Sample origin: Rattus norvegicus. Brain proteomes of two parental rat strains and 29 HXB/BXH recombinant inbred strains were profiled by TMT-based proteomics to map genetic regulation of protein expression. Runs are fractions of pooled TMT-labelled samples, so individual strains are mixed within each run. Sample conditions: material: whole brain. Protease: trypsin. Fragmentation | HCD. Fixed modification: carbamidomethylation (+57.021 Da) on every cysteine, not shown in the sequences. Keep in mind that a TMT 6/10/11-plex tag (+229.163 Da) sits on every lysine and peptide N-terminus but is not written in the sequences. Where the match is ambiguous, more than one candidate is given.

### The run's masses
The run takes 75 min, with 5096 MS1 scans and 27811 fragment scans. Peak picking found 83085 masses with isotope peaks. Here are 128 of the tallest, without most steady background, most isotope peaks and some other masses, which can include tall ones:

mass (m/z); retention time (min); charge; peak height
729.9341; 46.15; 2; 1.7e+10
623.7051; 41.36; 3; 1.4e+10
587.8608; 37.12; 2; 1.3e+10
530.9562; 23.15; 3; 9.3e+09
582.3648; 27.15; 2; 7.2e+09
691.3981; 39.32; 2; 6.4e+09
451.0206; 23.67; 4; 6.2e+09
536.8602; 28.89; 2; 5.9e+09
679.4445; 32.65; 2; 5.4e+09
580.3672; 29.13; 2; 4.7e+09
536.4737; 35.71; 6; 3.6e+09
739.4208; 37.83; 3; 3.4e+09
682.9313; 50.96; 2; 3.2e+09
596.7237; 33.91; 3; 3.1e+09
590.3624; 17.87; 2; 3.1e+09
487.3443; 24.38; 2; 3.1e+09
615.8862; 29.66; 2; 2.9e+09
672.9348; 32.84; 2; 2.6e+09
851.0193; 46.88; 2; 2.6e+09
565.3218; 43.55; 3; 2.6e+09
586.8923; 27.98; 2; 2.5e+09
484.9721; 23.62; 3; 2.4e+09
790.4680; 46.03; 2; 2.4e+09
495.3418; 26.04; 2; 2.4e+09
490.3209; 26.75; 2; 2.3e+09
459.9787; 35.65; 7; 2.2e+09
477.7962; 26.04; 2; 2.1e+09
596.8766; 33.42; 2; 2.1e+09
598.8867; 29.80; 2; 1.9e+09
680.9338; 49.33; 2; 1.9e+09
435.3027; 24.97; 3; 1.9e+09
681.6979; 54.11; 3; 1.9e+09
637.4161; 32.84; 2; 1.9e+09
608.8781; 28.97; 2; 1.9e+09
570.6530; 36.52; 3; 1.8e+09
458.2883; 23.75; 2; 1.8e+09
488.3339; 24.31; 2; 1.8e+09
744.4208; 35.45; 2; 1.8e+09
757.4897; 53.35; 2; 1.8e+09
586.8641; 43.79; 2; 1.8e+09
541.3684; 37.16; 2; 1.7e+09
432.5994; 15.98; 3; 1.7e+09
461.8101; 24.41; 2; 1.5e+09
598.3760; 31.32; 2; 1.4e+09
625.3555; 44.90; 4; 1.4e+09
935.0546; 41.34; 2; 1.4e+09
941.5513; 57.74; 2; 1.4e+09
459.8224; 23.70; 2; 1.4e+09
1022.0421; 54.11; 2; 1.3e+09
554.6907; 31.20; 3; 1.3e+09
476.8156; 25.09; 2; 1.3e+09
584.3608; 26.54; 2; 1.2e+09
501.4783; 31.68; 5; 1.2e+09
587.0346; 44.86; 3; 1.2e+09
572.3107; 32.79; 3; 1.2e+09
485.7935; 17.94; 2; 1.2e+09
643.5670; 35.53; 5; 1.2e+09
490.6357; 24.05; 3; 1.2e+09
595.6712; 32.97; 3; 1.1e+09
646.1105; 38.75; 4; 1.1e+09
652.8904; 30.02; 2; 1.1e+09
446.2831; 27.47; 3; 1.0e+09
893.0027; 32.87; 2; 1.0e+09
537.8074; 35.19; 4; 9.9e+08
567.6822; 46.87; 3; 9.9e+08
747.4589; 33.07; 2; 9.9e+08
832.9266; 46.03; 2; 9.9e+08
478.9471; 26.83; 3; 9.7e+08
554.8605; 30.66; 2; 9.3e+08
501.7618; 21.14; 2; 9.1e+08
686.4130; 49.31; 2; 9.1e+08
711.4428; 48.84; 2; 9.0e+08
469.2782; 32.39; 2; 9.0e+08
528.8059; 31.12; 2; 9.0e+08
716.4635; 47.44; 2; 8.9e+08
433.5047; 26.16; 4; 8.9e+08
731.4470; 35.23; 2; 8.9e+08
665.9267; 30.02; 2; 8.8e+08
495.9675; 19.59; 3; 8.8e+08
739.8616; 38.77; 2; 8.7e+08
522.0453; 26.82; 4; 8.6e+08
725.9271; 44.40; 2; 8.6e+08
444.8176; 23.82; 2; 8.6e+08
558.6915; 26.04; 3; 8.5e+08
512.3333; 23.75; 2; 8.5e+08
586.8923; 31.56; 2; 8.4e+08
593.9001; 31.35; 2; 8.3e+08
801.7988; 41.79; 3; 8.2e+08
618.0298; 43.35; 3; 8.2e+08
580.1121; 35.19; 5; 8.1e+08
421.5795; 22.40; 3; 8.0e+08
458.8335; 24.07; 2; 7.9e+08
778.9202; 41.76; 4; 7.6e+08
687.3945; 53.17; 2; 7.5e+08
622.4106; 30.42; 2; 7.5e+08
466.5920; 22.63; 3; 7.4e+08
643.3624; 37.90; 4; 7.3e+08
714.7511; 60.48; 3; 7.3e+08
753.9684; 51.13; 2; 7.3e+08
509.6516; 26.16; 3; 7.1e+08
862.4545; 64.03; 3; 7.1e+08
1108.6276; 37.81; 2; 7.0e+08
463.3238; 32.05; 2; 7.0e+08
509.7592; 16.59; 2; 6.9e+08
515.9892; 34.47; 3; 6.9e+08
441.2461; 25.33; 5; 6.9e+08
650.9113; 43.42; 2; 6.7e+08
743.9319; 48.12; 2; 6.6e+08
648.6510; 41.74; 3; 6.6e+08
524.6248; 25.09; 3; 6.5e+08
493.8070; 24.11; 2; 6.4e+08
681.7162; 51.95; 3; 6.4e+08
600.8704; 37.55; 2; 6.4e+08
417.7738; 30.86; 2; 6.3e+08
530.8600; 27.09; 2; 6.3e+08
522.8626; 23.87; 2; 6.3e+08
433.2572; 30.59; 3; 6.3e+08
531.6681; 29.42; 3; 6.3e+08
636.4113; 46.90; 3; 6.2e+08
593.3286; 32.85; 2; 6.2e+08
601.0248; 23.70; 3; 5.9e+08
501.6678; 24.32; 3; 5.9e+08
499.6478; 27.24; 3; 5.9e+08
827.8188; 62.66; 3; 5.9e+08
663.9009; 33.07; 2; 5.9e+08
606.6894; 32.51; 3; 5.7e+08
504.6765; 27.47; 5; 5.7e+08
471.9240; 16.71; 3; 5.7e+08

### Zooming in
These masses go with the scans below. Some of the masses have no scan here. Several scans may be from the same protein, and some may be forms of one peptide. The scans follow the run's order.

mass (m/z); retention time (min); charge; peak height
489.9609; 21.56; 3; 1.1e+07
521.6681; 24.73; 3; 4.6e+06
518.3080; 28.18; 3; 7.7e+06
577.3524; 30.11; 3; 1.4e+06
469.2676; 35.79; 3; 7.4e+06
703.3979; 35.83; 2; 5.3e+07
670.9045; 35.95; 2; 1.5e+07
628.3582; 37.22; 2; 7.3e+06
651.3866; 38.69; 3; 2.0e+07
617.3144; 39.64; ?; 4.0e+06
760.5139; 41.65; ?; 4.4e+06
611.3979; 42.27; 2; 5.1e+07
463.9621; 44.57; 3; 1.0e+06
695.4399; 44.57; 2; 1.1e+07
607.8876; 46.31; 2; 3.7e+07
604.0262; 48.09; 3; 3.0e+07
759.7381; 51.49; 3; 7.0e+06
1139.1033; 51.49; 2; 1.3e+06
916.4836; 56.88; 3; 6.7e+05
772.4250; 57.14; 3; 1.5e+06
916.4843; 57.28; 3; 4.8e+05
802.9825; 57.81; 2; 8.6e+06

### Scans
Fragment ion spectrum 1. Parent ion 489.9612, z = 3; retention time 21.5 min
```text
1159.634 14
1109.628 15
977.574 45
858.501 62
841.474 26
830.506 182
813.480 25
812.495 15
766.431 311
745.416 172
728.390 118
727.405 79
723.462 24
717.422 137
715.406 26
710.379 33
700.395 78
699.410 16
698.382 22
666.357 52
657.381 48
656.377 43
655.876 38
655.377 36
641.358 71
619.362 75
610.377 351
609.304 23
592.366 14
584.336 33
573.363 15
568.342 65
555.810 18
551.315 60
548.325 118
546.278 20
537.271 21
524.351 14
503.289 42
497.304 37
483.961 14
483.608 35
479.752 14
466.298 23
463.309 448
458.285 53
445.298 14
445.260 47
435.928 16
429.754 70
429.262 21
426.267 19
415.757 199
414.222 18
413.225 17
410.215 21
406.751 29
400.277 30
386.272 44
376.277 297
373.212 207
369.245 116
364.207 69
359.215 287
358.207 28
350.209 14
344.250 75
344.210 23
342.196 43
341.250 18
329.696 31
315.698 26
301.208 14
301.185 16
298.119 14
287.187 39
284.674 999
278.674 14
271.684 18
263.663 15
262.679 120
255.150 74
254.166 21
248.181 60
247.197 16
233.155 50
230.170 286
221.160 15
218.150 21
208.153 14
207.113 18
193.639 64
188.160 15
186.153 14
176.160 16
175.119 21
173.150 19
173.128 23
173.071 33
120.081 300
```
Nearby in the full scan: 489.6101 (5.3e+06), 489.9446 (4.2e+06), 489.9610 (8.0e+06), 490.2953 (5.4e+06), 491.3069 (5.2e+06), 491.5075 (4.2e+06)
Matches: {"RGASGSIFSK": 0.99}
Fragment matches: 120.081 Imm-F, 193.639 b1++, 230.170 intact tag, 301.185 b4++, 329.696 b5++, 364.207 b6-H2O++, 373.212 b6++, 376.277 y1, 386.272 b1, 426.267 b2-NH3, 429.754 b7++, 445.298 y2-H2O, 463.309 y2, 483.961 precursor-H2O+++, 497.304 b3-NH3, 503.289 b8++, 584.336 b4-NH3, 592.366 y3-H2O, 610.377 y3, 641.358 b5-NH3, 717.422 a6, 723.462 y4, 727.405 b6-H2O, 728.390 b6-NH3, 745.416 b6, 830.506 a7, 841.474 b7-NH3, 858.501 b7

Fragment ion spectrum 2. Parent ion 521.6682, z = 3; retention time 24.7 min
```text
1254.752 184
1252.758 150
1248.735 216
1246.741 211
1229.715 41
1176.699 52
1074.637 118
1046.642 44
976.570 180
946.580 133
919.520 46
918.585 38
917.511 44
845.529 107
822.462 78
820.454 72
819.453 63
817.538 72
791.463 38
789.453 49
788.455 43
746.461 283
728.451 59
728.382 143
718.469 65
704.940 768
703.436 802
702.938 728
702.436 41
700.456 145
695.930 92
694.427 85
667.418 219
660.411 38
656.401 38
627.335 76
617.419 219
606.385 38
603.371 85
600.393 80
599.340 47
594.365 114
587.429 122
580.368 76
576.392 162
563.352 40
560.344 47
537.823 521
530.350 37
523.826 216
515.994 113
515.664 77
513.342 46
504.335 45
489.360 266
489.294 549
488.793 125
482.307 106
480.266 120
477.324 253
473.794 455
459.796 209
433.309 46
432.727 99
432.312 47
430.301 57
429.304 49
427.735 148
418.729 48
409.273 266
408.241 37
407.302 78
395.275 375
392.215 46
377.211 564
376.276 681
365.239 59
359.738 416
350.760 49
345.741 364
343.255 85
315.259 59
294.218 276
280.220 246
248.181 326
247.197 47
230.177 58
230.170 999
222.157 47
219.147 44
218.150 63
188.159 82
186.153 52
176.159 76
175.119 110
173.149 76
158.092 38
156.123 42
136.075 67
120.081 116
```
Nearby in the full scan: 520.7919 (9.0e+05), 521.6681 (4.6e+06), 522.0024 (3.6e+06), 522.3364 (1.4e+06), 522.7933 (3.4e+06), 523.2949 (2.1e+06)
Matches: {"KMVEQLK": 0.99}
Fragment matches: 230.170 intact tag, 294.218 b1++, 359.738 b2++, 376.276 y1, 409.273 b3++, 473.794 b4++, 488.793 y6++, 489.360 y2, 515.664 precursor-H2O+++, 515.994 precursor-NH3+++, 537.823 b5++, 587.429 b1, 594.365 b6++, 600.393 y3-NH3, 617.419 y3, 700.456 b2-H2O, 718.469 b2, 728.451 y4-H2O, 746.461 y4, 817.538 b3, 845.529 y5, 918.585 a4, 946.580 b4, 976.570 y6, 1046.642 a5, 1074.637 b5

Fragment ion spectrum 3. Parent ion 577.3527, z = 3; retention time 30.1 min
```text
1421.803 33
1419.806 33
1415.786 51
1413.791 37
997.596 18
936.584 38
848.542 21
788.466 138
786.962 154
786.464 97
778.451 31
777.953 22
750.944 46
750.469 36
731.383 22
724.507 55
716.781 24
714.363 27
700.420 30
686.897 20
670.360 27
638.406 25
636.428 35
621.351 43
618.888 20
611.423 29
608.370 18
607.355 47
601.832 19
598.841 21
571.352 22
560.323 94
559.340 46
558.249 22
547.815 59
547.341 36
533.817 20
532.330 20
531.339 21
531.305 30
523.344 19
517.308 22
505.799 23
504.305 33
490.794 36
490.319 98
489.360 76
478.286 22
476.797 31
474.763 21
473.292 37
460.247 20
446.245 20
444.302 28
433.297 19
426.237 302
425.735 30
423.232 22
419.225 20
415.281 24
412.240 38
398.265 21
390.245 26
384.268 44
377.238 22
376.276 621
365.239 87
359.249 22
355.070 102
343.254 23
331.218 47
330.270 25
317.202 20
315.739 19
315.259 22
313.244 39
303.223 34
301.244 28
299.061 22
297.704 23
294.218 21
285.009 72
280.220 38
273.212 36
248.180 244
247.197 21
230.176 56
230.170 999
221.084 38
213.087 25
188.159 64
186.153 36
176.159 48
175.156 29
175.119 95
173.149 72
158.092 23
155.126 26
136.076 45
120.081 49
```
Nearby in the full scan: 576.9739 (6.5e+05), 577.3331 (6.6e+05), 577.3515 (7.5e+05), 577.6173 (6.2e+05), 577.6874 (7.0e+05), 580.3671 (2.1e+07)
Matches: {"TYKENFLK": 0.99}
Fragment matches: 120.081 Imm-F, 136.076 Imm-Y, 230.170 intact tag, 303.223 a1, 331.218 b1, 359.249 y1-NH3, 376.276 y1, 489.360 y2, 490.794 b4++, 547.815 b5++, 571.352 precursor-H2O+++, 618.888 y6++, 621.351 b6++, 636.428 y3, 700.420 y7++, 750.469 y4

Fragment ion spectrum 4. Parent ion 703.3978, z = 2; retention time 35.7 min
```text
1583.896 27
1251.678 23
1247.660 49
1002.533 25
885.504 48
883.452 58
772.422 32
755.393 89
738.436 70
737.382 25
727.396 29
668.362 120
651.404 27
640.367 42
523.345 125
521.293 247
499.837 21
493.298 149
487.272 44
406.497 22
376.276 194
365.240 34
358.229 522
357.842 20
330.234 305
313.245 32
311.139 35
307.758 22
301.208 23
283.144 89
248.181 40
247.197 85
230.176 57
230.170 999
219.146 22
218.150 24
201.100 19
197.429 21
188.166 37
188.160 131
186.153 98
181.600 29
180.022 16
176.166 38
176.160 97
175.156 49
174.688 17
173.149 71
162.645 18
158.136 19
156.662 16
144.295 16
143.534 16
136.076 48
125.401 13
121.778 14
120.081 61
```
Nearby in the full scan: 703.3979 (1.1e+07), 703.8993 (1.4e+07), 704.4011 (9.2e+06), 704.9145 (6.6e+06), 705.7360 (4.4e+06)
Matches: {"QYFSQFK": 0.99}
Fragment matches: 120.081 Imm-F, 136.076 Imm-Y, 230.170 intact tag, 283.144 internal YF-CO, 311.139 internal YF, 330.234 a1, 358.229 b1, 376.276 y1, 493.298 a2, 521.293 b2, 523.345 y2, 640.367 a3, 651.404 y3, 668.362 b3, 727.396 a4, 737.382 b4-H2O, 738.436 y4, 755.393 b4, 883.452 b5, 885.504 y5

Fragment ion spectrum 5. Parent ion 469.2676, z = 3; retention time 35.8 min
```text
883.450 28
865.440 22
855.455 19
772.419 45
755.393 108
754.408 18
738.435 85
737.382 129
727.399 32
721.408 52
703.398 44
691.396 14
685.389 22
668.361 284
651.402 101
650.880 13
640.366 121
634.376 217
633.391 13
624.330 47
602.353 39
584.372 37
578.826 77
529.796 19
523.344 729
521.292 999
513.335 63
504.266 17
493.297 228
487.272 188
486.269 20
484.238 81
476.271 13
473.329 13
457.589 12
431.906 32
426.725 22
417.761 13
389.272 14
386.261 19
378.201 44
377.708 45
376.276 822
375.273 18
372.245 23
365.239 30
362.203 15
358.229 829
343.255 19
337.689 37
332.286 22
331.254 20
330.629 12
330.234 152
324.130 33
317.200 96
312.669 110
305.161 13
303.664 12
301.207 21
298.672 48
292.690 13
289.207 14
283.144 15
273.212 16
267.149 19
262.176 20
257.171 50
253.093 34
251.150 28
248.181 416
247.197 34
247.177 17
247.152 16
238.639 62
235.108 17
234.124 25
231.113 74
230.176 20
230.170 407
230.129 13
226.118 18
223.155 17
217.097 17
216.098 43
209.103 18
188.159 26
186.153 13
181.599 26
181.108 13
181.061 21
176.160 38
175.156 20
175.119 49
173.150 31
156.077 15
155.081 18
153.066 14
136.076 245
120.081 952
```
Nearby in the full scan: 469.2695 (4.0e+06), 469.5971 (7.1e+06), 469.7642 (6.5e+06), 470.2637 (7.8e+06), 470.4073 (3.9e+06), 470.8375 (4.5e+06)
The same neutral mass as scan 4, in a different charge state and at about the same time. The peaks in common include that scan's b2, b3, b4, b5, y1, y2, y3 and y4.
Matches: {"QYFSQFK": 0.99}
Fragment matches: 120.081 Imm-F, 136.076 Imm-Y, 216.098 internal SQ, 217.097 internal FS-H2O, 230.170 intact tag, 235.108 internal FS, 262.176 y2++, 330.234 a1, 358.229 b1, 376.276 y1, 493.297 a2, 504.266 b2-NH3, 521.292 b2, 523.344 y2, 633.391 y3-H2O, 634.376 y3-NH3, 640.366 a3, 651.402 y3, 668.361 b3, 703.398 precursor++, 721.408 y4-NH3, 727.399 a4, 737.382 b4-H2O, 738.435 y4, 755.393 b4, 855.455 a5, 865.440 b5-H2O, 883.450 b5

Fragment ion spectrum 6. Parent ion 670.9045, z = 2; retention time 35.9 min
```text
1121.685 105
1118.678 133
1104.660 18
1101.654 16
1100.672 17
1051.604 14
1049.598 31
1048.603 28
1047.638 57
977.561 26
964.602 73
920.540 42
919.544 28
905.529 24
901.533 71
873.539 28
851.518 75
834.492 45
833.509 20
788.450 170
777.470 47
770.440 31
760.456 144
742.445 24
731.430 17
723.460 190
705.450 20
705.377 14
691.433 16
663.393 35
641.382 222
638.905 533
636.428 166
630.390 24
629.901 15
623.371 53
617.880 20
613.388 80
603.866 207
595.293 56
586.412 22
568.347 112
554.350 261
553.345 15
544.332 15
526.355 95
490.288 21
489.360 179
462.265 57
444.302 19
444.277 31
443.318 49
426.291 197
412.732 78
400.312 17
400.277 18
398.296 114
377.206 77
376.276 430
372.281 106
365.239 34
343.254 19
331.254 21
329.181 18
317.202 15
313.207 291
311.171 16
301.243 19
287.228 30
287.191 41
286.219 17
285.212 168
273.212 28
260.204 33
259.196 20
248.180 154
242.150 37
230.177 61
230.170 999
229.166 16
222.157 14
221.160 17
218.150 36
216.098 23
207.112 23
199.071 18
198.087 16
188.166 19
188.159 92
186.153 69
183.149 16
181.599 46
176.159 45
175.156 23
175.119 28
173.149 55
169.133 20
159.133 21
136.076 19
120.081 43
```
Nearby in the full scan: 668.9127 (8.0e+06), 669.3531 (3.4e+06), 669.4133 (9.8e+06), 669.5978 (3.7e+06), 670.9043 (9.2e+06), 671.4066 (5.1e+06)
Matches: {"M[+15.9949]LQSFIK": 0.99}
Fragment matches: 120.081 Imm-F, 230.170 intact tag, 376.276 y1, 377.206 b1, 426.291 b2-CH4SO, 489.360 y2, 490.288 b2, 554.350 b3-CH4SO, 636.428 y3, 638.905 precursor-CH4SO++, 641.382 b4-CH4SO, 705.377 b4, 705.450 y4-H2O, 723.460 y4, 788.450 b5-CH4SO, 833.509 y5-H2O, 834.492 y5-NH3, 851.518 y5, 901.533 b6-CH4SO, 964.602 y6

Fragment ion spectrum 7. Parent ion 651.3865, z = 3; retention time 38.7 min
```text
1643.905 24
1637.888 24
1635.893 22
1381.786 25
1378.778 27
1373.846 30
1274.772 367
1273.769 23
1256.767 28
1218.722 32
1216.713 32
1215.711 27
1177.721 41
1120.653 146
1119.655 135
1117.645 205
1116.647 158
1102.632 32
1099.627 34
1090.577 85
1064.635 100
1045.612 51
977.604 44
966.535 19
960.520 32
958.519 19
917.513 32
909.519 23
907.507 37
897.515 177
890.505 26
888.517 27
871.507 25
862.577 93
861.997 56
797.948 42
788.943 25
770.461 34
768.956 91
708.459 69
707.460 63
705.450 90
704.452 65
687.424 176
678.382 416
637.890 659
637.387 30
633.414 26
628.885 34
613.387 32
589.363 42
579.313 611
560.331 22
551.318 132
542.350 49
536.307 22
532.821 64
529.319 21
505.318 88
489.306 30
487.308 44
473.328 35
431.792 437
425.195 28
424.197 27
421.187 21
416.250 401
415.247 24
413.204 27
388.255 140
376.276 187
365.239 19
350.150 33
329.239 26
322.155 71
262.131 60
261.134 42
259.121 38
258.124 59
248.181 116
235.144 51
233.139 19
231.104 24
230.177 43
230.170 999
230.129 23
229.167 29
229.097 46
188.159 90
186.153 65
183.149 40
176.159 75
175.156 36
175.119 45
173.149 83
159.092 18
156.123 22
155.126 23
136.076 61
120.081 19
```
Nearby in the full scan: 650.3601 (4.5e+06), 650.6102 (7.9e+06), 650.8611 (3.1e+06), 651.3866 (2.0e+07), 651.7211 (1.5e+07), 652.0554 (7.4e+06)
Matches: {"WYVPLSDKEK": 0.99}
Fragment matches: 136.076 Imm-Y, 159.092 Imm-W, 230.170 intact tag, 376.276 y1, 388.255 a1, 413.204 internal PLSD, 416.250 b1, 431.792 y3++, 487.308 y2-H2O, 489.306 y4++, 505.318 y2, 532.821 y5++, 551.318 a2, 579.313 b2, 589.363 y6++, 628.885 y7-H2O++, 637.890 y7++, 678.382 b3, 687.424 y8++, 768.956 y9++, 770.461 internal PLSDK, 788.943 b9++, 862.577 y3, 888.517 b5, 977.604 y4, 1064.635 y5, 1090.577 b7, 1177.721 y6, 1256.767 y7-H2O, 1274.772 y7, 1373.846 y8

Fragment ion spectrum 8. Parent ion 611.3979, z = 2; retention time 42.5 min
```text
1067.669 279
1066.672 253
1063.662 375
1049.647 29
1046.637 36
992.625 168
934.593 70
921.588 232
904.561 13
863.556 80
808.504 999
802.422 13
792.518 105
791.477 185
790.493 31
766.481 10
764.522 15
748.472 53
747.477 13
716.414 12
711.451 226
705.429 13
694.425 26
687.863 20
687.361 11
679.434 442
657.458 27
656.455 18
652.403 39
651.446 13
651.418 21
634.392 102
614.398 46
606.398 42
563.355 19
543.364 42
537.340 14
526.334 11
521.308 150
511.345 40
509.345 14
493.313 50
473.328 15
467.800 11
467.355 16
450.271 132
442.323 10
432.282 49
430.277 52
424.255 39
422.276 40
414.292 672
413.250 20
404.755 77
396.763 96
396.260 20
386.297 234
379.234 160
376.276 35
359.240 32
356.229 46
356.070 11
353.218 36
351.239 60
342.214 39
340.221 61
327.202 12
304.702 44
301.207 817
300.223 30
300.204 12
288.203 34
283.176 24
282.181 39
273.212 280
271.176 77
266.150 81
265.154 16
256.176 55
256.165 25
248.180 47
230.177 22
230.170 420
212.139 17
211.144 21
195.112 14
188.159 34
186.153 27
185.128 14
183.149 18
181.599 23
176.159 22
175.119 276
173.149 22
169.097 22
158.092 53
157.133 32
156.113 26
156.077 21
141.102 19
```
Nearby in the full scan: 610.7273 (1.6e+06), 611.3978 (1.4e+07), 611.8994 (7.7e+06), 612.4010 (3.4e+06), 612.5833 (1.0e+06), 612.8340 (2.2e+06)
Matches: {"ALPPALAALR": 0.99}
Fragment matches: 141.102 internal PA-CO, 157.133 internal AL-CO, 158.092 y1-NH3, 169.097 internal PA, 175.119 y1, 183.149 internal LP-CO, 185.128 internal AL, 195.112 internal PP, 211.144 internal LP, 230.170 intact tag, 256.165 internal ALA, 266.150 internal PPA, 271.176 y2-NH3, 273.212 a1, 282.181 internal PAL, 288.203 y2, 301.207 b1, 327.202 internal ALAA, 342.214 y3-NH3, 353.218 internal PALA, 356.229 y7++, 359.240 y3, 379.234 internal LPPA, 386.297 a2, 404.755 y8++, 413.250 y4-NH3, 414.292 b2, 424.255 internal PALAA, 430.277 y4, 450.271 internal PPALA, 511.345 b3, 521.308 internal PPALAA, 526.334 y5-NH3, 537.340 internal PALAAL, 543.364 y5, 614.398 y6, 679.434 b5, 694.425 y7-NH3, 711.451 y7, 764.522 a6, 791.477 y8-NH3, 792.518 b6, 808.504 y8, 863.556 b7, 904.561 y9-NH3, 921.588 y9, 934.593 b8

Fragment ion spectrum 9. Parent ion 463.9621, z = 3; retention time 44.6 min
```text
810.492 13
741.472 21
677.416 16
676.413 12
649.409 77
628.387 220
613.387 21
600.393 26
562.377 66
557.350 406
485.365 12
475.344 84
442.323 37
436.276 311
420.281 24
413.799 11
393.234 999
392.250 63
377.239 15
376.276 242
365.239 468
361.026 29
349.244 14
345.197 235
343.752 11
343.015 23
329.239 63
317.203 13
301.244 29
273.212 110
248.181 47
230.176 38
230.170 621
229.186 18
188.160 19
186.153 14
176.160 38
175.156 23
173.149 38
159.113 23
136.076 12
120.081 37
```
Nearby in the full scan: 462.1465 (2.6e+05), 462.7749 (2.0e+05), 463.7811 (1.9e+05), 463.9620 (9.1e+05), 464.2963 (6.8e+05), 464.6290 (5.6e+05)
Matches: {"VLDALSSVK": 0.99}
Fragment matches: 230.170 intact tag, 301.244 a1, 329.239 b1, 376.276 y1, 442.323 b2, 475.344 y2, 557.350 b3, 562.377 y3, 600.393 a4, 628.387 b4, 649.409 y4, 741.472 b5, 810.492 b6-H2O

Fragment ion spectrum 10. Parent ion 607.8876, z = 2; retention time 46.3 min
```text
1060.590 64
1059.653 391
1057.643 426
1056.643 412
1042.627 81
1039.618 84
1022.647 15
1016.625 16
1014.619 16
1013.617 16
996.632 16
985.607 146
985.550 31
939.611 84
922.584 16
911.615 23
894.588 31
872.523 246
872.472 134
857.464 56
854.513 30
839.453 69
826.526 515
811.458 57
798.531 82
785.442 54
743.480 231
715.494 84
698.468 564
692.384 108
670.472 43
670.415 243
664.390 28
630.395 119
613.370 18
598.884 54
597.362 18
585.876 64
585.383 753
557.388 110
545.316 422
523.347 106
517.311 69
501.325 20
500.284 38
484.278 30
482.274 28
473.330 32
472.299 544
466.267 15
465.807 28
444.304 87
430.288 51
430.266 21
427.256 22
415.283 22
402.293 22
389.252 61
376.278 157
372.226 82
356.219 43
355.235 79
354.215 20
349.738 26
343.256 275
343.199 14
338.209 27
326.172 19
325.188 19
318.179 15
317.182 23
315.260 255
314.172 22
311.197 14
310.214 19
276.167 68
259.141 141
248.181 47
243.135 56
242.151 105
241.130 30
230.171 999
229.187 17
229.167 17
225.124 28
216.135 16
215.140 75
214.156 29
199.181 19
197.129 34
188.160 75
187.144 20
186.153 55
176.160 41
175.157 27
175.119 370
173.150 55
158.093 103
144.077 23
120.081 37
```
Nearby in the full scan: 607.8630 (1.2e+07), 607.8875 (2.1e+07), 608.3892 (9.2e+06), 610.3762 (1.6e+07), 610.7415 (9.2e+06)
Matches: {"LEILQLTR": 0.99}
Fragment matches: 158.093 y1-NH3, 175.119 y1, 187.144 internal LT-CO, 197.129 internal LT-H2O, 214.156 internal LQ-CO, 215.140 internal LT, 225.124 internal EI-H2O, 230.171 intact tag, 242.151 internal LQ, 243.135 internal EI, 259.141 y2-NH3, 276.167 y2, 315.260 a1, 325.188 internal QLT-H2O, 338.209 internal EIL-H2O, 343.199 internal QLT, 343.256 b1, 355.235 internal ILQ, 356.219 internal EIL, 372.226 y3-NH3, 389.252 y3, 444.304 a2, 472.299 b2, 484.278 internal EILQ, 500.284 y4-NH3, 517.311 y4, 557.388 a3, 585.383 b3, 598.884 precursor-H2O++, 613.370 y5-NH3, 630.395 y5, 670.472 a4, 698.468 b4, 743.480 y6, 798.531 a5, 826.526 b5, 854.513 y7-H2O, 872.523 y7, 911.615 a6, 922.584 b6-NH3, 939.611 b6, 1022.647 b7-H2O

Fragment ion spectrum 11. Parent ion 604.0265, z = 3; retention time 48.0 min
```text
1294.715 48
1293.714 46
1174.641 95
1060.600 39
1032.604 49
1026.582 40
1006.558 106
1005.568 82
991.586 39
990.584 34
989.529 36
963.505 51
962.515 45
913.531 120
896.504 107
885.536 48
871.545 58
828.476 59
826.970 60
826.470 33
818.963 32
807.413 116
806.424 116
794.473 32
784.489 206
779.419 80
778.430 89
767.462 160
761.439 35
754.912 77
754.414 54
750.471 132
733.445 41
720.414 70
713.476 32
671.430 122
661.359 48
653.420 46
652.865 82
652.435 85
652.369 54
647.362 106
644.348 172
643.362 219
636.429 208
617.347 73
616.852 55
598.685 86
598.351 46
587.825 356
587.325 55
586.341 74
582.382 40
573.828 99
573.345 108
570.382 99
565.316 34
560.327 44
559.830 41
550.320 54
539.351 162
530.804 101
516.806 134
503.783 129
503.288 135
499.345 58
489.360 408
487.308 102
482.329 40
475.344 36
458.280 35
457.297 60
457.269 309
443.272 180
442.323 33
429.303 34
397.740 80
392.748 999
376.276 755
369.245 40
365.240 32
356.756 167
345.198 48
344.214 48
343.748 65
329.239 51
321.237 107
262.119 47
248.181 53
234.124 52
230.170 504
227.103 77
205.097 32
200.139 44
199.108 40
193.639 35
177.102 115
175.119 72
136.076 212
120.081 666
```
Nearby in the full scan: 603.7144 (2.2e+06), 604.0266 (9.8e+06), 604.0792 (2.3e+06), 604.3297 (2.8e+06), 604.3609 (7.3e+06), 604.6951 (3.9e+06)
Matches: {"RLGLDEFNFIK": 0.99}
Fragment matches: 120.081 Imm-F, 193.639 b1++, 230.170 intact tag, 234.124 internal FN-CO, 262.119 internal FN, 376.276 y1, 392.748 b5++, 457.269 b6++, 482.329 b2-NH3, 489.360 y2, 530.804 b7++, 539.351 b3-NH3, 587.825 b8++, 598.351 precursor-NH3+++, 598.685 precursor-NH3+++ iso1, 636.429 y3, 647.362 y9-H2O++, 652.435 b4-NH3, 661.359 b9++, 733.445 y4-NH3, 750.471 y4, 767.462 b5-NH3, 784.489 b5, 885.536 a6, 896.504 b6-NH3, 913.531 b6, 1026.582 y6, 1032.604 a7, 1060.600 b7, 1174.641 b8, 1293.714 y9-H2O, 1294.715 y9-H2O iso1

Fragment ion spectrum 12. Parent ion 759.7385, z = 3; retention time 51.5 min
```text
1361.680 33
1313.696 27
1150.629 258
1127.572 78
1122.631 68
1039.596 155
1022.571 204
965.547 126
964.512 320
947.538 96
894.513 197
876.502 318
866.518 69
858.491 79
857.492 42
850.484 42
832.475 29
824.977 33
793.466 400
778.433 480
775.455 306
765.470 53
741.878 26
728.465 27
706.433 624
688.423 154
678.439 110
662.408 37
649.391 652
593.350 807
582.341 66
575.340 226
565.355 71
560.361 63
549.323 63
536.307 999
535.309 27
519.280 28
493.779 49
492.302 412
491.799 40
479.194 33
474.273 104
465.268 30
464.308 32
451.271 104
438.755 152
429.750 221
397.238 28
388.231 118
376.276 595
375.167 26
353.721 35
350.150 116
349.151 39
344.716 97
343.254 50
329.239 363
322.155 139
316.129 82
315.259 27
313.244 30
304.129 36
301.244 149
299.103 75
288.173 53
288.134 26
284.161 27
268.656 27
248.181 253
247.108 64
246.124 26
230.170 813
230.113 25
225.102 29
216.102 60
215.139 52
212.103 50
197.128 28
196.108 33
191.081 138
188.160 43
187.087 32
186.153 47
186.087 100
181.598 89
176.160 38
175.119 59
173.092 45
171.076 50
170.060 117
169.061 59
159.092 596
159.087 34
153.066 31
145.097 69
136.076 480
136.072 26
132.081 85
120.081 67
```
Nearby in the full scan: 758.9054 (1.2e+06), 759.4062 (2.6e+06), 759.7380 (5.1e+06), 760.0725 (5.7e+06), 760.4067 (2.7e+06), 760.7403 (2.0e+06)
Matches: {"VYTLSTAGQYWELCK": 0.99}
Fragment matches: 136.076 Imm-Y, 145.097 internal TA-CO, 159.092 Imm-W, 173.092 internal TA, 186.087 internal GQ, 197.128 internal TL-H2O, 212.103 internal TAG-H2O, 215.139 internal TL, 230.113 internal TAG, 230.170 intact tag, 268.656 y2++, 288.134 internal WE-CO, 301.244 a1, 316.129 internal WE, 322.155 internal YW-CO, 329.239 b1, 349.151 internal GQY, 350.150 internal YW, 376.276 y1, 464.308 a2, 479.194 internal YWE, 492.302 b2, 519.280 y2-NH3, 536.307 y2, 565.355 a3, 575.340 b3-H2O, 593.350 b3, 649.391 y3, 678.439 a4, 688.423 b4-H2O, 706.433 b4, 765.470 a5, 775.455 b5-H2O, 778.433 y4, 793.466 b5, 866.518 a6, 876.502 b6-H2O, 894.513 b6, 947.538 b7-H2O, 964.512 y5, 965.547 b7, 1022.571 b8, 1122.631 a9, 1127.572 y6, 1150.629 b9, 1313.696 b10

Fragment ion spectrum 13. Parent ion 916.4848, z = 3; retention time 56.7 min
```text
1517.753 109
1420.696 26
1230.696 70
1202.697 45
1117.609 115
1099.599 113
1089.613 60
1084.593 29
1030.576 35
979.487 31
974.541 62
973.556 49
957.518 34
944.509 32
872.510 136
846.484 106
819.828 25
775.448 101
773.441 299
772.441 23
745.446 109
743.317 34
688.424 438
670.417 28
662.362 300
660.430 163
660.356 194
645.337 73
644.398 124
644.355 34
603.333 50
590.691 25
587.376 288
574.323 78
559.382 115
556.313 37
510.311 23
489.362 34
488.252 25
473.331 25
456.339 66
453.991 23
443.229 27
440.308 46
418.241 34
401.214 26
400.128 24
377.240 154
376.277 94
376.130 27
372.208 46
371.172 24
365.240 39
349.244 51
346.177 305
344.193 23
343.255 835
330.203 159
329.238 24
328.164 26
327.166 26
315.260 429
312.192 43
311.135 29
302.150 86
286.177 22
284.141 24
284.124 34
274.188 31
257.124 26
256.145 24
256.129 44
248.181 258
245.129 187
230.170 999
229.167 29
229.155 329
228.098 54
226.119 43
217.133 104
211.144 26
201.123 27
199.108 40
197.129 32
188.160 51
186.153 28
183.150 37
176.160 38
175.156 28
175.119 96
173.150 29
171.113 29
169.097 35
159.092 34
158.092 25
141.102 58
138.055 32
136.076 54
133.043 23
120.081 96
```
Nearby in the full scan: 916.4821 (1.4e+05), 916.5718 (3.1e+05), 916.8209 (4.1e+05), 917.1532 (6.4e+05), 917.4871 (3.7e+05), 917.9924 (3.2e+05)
Matches: {"FPEGLVTGSLPASCQQALPFGSVR": 0.99}
Fragment matches: 120.081 Imm-F, 133.043 Imm-C(cam), 158.092 y1-NH3, 175.119 y1, 230.170 intact tag, 256.129 internal PAS, 274.188 y2, 284.124 internal PEG, 302.150 internal PFG, 328.164 internal QQA, 344.193 y3-NH3, 349.244 a1, 376.130 internal SCQ, 377.240 b1, 401.214 y4-NH3, 418.241 y4, 488.252 internal PFGSV, 603.333 b3, 644.355 y6-H2O, 645.337 y6-NH3, 660.356 b4, 662.362 y6, 745.446 a5, 773.441 b5, 775.448 y7, 846.484 y8, 872.510 b6, 957.518 y9-NH3, 973.556 b7, 974.541 y9, 979.487 y19-NH3++, 1030.576 b8, 1084.593 y10-H2O, 1089.613 a9, 1099.599 b9-H2O, 1117.609 b9, 1202.697 a10, 1230.696 b10, 1420.696 y13, 1517.753 y14

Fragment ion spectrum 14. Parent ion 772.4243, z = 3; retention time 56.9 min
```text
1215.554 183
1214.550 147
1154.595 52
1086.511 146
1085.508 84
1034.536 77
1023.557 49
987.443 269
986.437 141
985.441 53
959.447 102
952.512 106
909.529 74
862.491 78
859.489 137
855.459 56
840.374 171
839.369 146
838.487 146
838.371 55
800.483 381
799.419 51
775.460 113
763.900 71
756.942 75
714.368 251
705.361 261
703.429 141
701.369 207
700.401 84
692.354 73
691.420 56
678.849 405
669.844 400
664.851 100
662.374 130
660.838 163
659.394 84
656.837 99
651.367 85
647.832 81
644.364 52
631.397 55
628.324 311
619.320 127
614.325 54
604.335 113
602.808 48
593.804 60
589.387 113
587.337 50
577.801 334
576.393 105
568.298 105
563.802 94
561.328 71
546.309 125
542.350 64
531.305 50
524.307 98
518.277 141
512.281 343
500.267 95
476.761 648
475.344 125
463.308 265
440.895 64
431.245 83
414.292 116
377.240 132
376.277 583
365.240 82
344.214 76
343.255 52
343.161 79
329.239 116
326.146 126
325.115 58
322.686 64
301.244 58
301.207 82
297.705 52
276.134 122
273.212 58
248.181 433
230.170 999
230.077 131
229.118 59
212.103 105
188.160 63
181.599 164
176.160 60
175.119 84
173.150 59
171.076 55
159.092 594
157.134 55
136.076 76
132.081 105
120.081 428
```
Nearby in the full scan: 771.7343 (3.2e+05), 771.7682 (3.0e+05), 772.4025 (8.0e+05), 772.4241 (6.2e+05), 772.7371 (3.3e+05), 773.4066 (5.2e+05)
Matches: {"ALM[+15.9949]TLSGDTSALAFDLSK": 0.99}
Fragment matches: 120.081 Imm-F, 230.170 intact tag, 273.212 a1, 301.207 b1, 376.277 y1, 414.292 b2, 463.308 y2, 561.328 b3, 576.393 y3, 644.364 b4-H2O, 662.374 b4, 691.420 y4, 775.460 b5, 838.487 y5, 862.491 b6, 909.529 y6, 1034.536 b8

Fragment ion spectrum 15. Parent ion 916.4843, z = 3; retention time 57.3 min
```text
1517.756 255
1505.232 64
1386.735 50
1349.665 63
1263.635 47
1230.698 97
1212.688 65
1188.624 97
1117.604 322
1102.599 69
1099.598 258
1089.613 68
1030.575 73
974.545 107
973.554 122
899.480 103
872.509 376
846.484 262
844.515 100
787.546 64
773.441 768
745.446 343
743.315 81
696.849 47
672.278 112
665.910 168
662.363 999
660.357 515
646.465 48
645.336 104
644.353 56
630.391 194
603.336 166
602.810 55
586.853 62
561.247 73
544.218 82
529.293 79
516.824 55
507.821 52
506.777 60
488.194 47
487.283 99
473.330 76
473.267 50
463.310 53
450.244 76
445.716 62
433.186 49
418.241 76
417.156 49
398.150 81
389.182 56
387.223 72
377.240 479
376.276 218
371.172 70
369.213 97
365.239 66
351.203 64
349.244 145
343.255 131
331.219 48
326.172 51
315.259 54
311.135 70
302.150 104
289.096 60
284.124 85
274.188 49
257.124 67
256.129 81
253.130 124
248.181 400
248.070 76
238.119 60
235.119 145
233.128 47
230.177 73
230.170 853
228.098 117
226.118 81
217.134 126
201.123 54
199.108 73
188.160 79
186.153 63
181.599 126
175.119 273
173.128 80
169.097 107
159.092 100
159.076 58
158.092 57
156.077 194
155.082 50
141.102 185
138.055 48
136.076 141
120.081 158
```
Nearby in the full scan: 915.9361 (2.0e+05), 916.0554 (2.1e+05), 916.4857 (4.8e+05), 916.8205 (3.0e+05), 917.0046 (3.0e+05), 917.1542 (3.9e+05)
Same precursor as scan 13. Recurring here: that scan's b10, y1, y2, y4, y6, y8, y9 and y14.
Matches: {"FPEGLVTGSLPASCQQALPFGSVR": 0.99}
Fragment matches: 120.081 Imm-F, 141.102 internal PA-CO, 158.092 y1-NH3, 159.076 internal TG, 169.097 internal PA, 173.128 internal VT-CO, 175.119 y1, 201.123 internal VT, 230.170 intact tag, 238.119 internal PAS-H2O, 248.070 internal SC, 256.129 internal PAS, 257.124 internal QQ, 274.188 y2, 284.124 internal PEG, 289.096 internal CQ, 302.150 internal PFG, 349.244 a1, 369.213 internal SLPA, 377.240 b1, 389.182 internal PFGS, 417.156 internal CQQ, 418.241 y4, 488.194 internal CQQA, 544.218 internal PASCQ, 603.336 b3, 644.353 y6-H2O, 645.336 y6-NH3, 660.357 b4, 662.363 y6, 672.278 internal PASCQQ, 745.446 a5, 773.441 b5, 844.515 a6, 846.484 y8, 872.509 b6, 973.554 b7, 974.545 y9, 1030.575 b8, 1089.613 a9, 1099.598 b9-H2O, 1102.599 y10, 1117.604 b9, 1212.688 b10-H2O, 1230.698 b10, 1349.665 y12, 1517.756 y14

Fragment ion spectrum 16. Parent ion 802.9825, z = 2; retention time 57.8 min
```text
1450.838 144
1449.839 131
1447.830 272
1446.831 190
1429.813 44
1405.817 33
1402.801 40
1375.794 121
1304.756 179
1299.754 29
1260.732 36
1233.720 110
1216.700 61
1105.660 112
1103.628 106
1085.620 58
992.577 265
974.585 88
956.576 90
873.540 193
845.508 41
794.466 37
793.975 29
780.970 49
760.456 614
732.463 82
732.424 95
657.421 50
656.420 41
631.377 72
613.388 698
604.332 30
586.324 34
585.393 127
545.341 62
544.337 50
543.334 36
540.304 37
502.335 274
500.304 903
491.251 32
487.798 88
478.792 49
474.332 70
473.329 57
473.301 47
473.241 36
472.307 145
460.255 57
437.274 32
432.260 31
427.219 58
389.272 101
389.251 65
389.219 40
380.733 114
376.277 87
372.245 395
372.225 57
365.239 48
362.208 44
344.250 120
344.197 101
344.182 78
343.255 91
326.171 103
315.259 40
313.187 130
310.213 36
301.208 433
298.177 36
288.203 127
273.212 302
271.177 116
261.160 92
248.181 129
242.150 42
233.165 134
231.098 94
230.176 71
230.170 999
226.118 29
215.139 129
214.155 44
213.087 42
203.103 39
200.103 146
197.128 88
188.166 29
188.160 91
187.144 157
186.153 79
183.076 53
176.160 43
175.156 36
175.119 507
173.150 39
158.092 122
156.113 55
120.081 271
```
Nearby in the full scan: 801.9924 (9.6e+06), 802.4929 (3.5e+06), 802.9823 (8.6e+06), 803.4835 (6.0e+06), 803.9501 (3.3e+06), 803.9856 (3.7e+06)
Matches: {"AAQIFITELTLR": 0.99}
Fragment matches: 120.081 Imm-F, 158.092 y1-NH3, 175.119 y1, 187.144 internal IT-CO, 197.128 internal IT-H2O, 200.103 internal AQ, 203.103 internal TE-CO, 213.087 internal TE-H2O, 214.155 internal QI-CO, 215.139 internal IT, 230.170 intact tag, 231.098 internal TE, 233.165 internal IF-CO, 242.150 internal QI, 261.160 internal IF, 271.177 y2-NH3, 273.212 a1, 288.203 y2, 301.208 b1, 313.187 internal AQI, 326.171 internal ITE-H2O, 344.182 internal ITE, 344.197 internal FIT-H2O, 344.250 a2, 362.208 internal FIT, 372.225 y3-NH3, 372.245 b2, 389.219 internal QIF, 389.251 y3, 460.255 internal AQIF, 472.307 a3, 491.251 internal FITE, 500.304 b3, 502.335 y4, 585.393 a4, 613.388 b4, 631.377 y5, 732.424 y6, 732.463 a5, 760.456 b5, 793.975 precursor-H2O++, 794.466 precursor-NH3++, 845.508 y7, 873.540 b6, 956.576 b7-H2O, 974.585 b7, 992.577 y8, 1085.620 b8-H2O, 1103.628 b8, 1105.660 y9, 1233.720 y10, 1299.754 b10-H2O, 1304.756 y11

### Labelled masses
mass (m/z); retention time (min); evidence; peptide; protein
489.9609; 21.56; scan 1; RGASGSIFSK; Mark2
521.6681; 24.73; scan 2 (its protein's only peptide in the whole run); KMVEQLK; Gng3 (rests on one peptide)
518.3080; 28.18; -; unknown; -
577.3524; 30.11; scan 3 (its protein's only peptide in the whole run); TYKENFLK; Usp39 (rests on one peptide)
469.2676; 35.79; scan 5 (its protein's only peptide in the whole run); QYFSQFK; Cygb (rests on one peptide)
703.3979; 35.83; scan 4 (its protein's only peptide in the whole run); QYFSQFK; Cygb (rests on one peptide)
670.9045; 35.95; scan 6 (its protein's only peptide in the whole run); M[+15.9949]LQSFIK; Atp5mpl (rests on one peptide)
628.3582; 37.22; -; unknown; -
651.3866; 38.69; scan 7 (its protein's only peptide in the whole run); WYVPLSDKEK; Ap1s2 (rests on one peptide)
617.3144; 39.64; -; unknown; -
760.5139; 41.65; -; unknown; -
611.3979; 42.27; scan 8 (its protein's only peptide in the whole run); ALPPALAALR; Rabggta (rests on one peptide)
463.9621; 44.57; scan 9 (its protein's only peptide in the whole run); VLDALSSVK; Ca1 (rests on one peptide)
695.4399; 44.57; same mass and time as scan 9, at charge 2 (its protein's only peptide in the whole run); VLDALSSVK; Ca1 (rests on one peptide)
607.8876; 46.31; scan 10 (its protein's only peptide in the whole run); LEILQLTR; Uncharacterized protein C6orf136 homolog (Q6MG12) (rests on one peptide)
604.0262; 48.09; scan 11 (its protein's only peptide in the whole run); RLGLDEFNFIK; Prkce (rests on one peptide)
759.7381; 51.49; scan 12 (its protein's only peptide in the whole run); VYTLSTAGQYWELCK; Tecpr1 (rests on one peptide)
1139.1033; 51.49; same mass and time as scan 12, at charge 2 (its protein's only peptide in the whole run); VYTLSTAGQYWELCK; Tecpr1 (rests on one peptide)
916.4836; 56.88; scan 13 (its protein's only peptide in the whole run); FPEGLVTGSLPASCQQALPFGSVR; Cep41 (rests on one peptide)
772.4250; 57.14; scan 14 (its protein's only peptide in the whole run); ALM[+15.9949]TLSGDTSALAFDLSK; Paxx (rests on one peptide)
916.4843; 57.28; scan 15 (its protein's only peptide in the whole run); FPEGLVTGSLPASCQQALPFGSVR; Cep41 (rests on one peptide)
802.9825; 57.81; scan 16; AAQIFITELTLR; Nfyc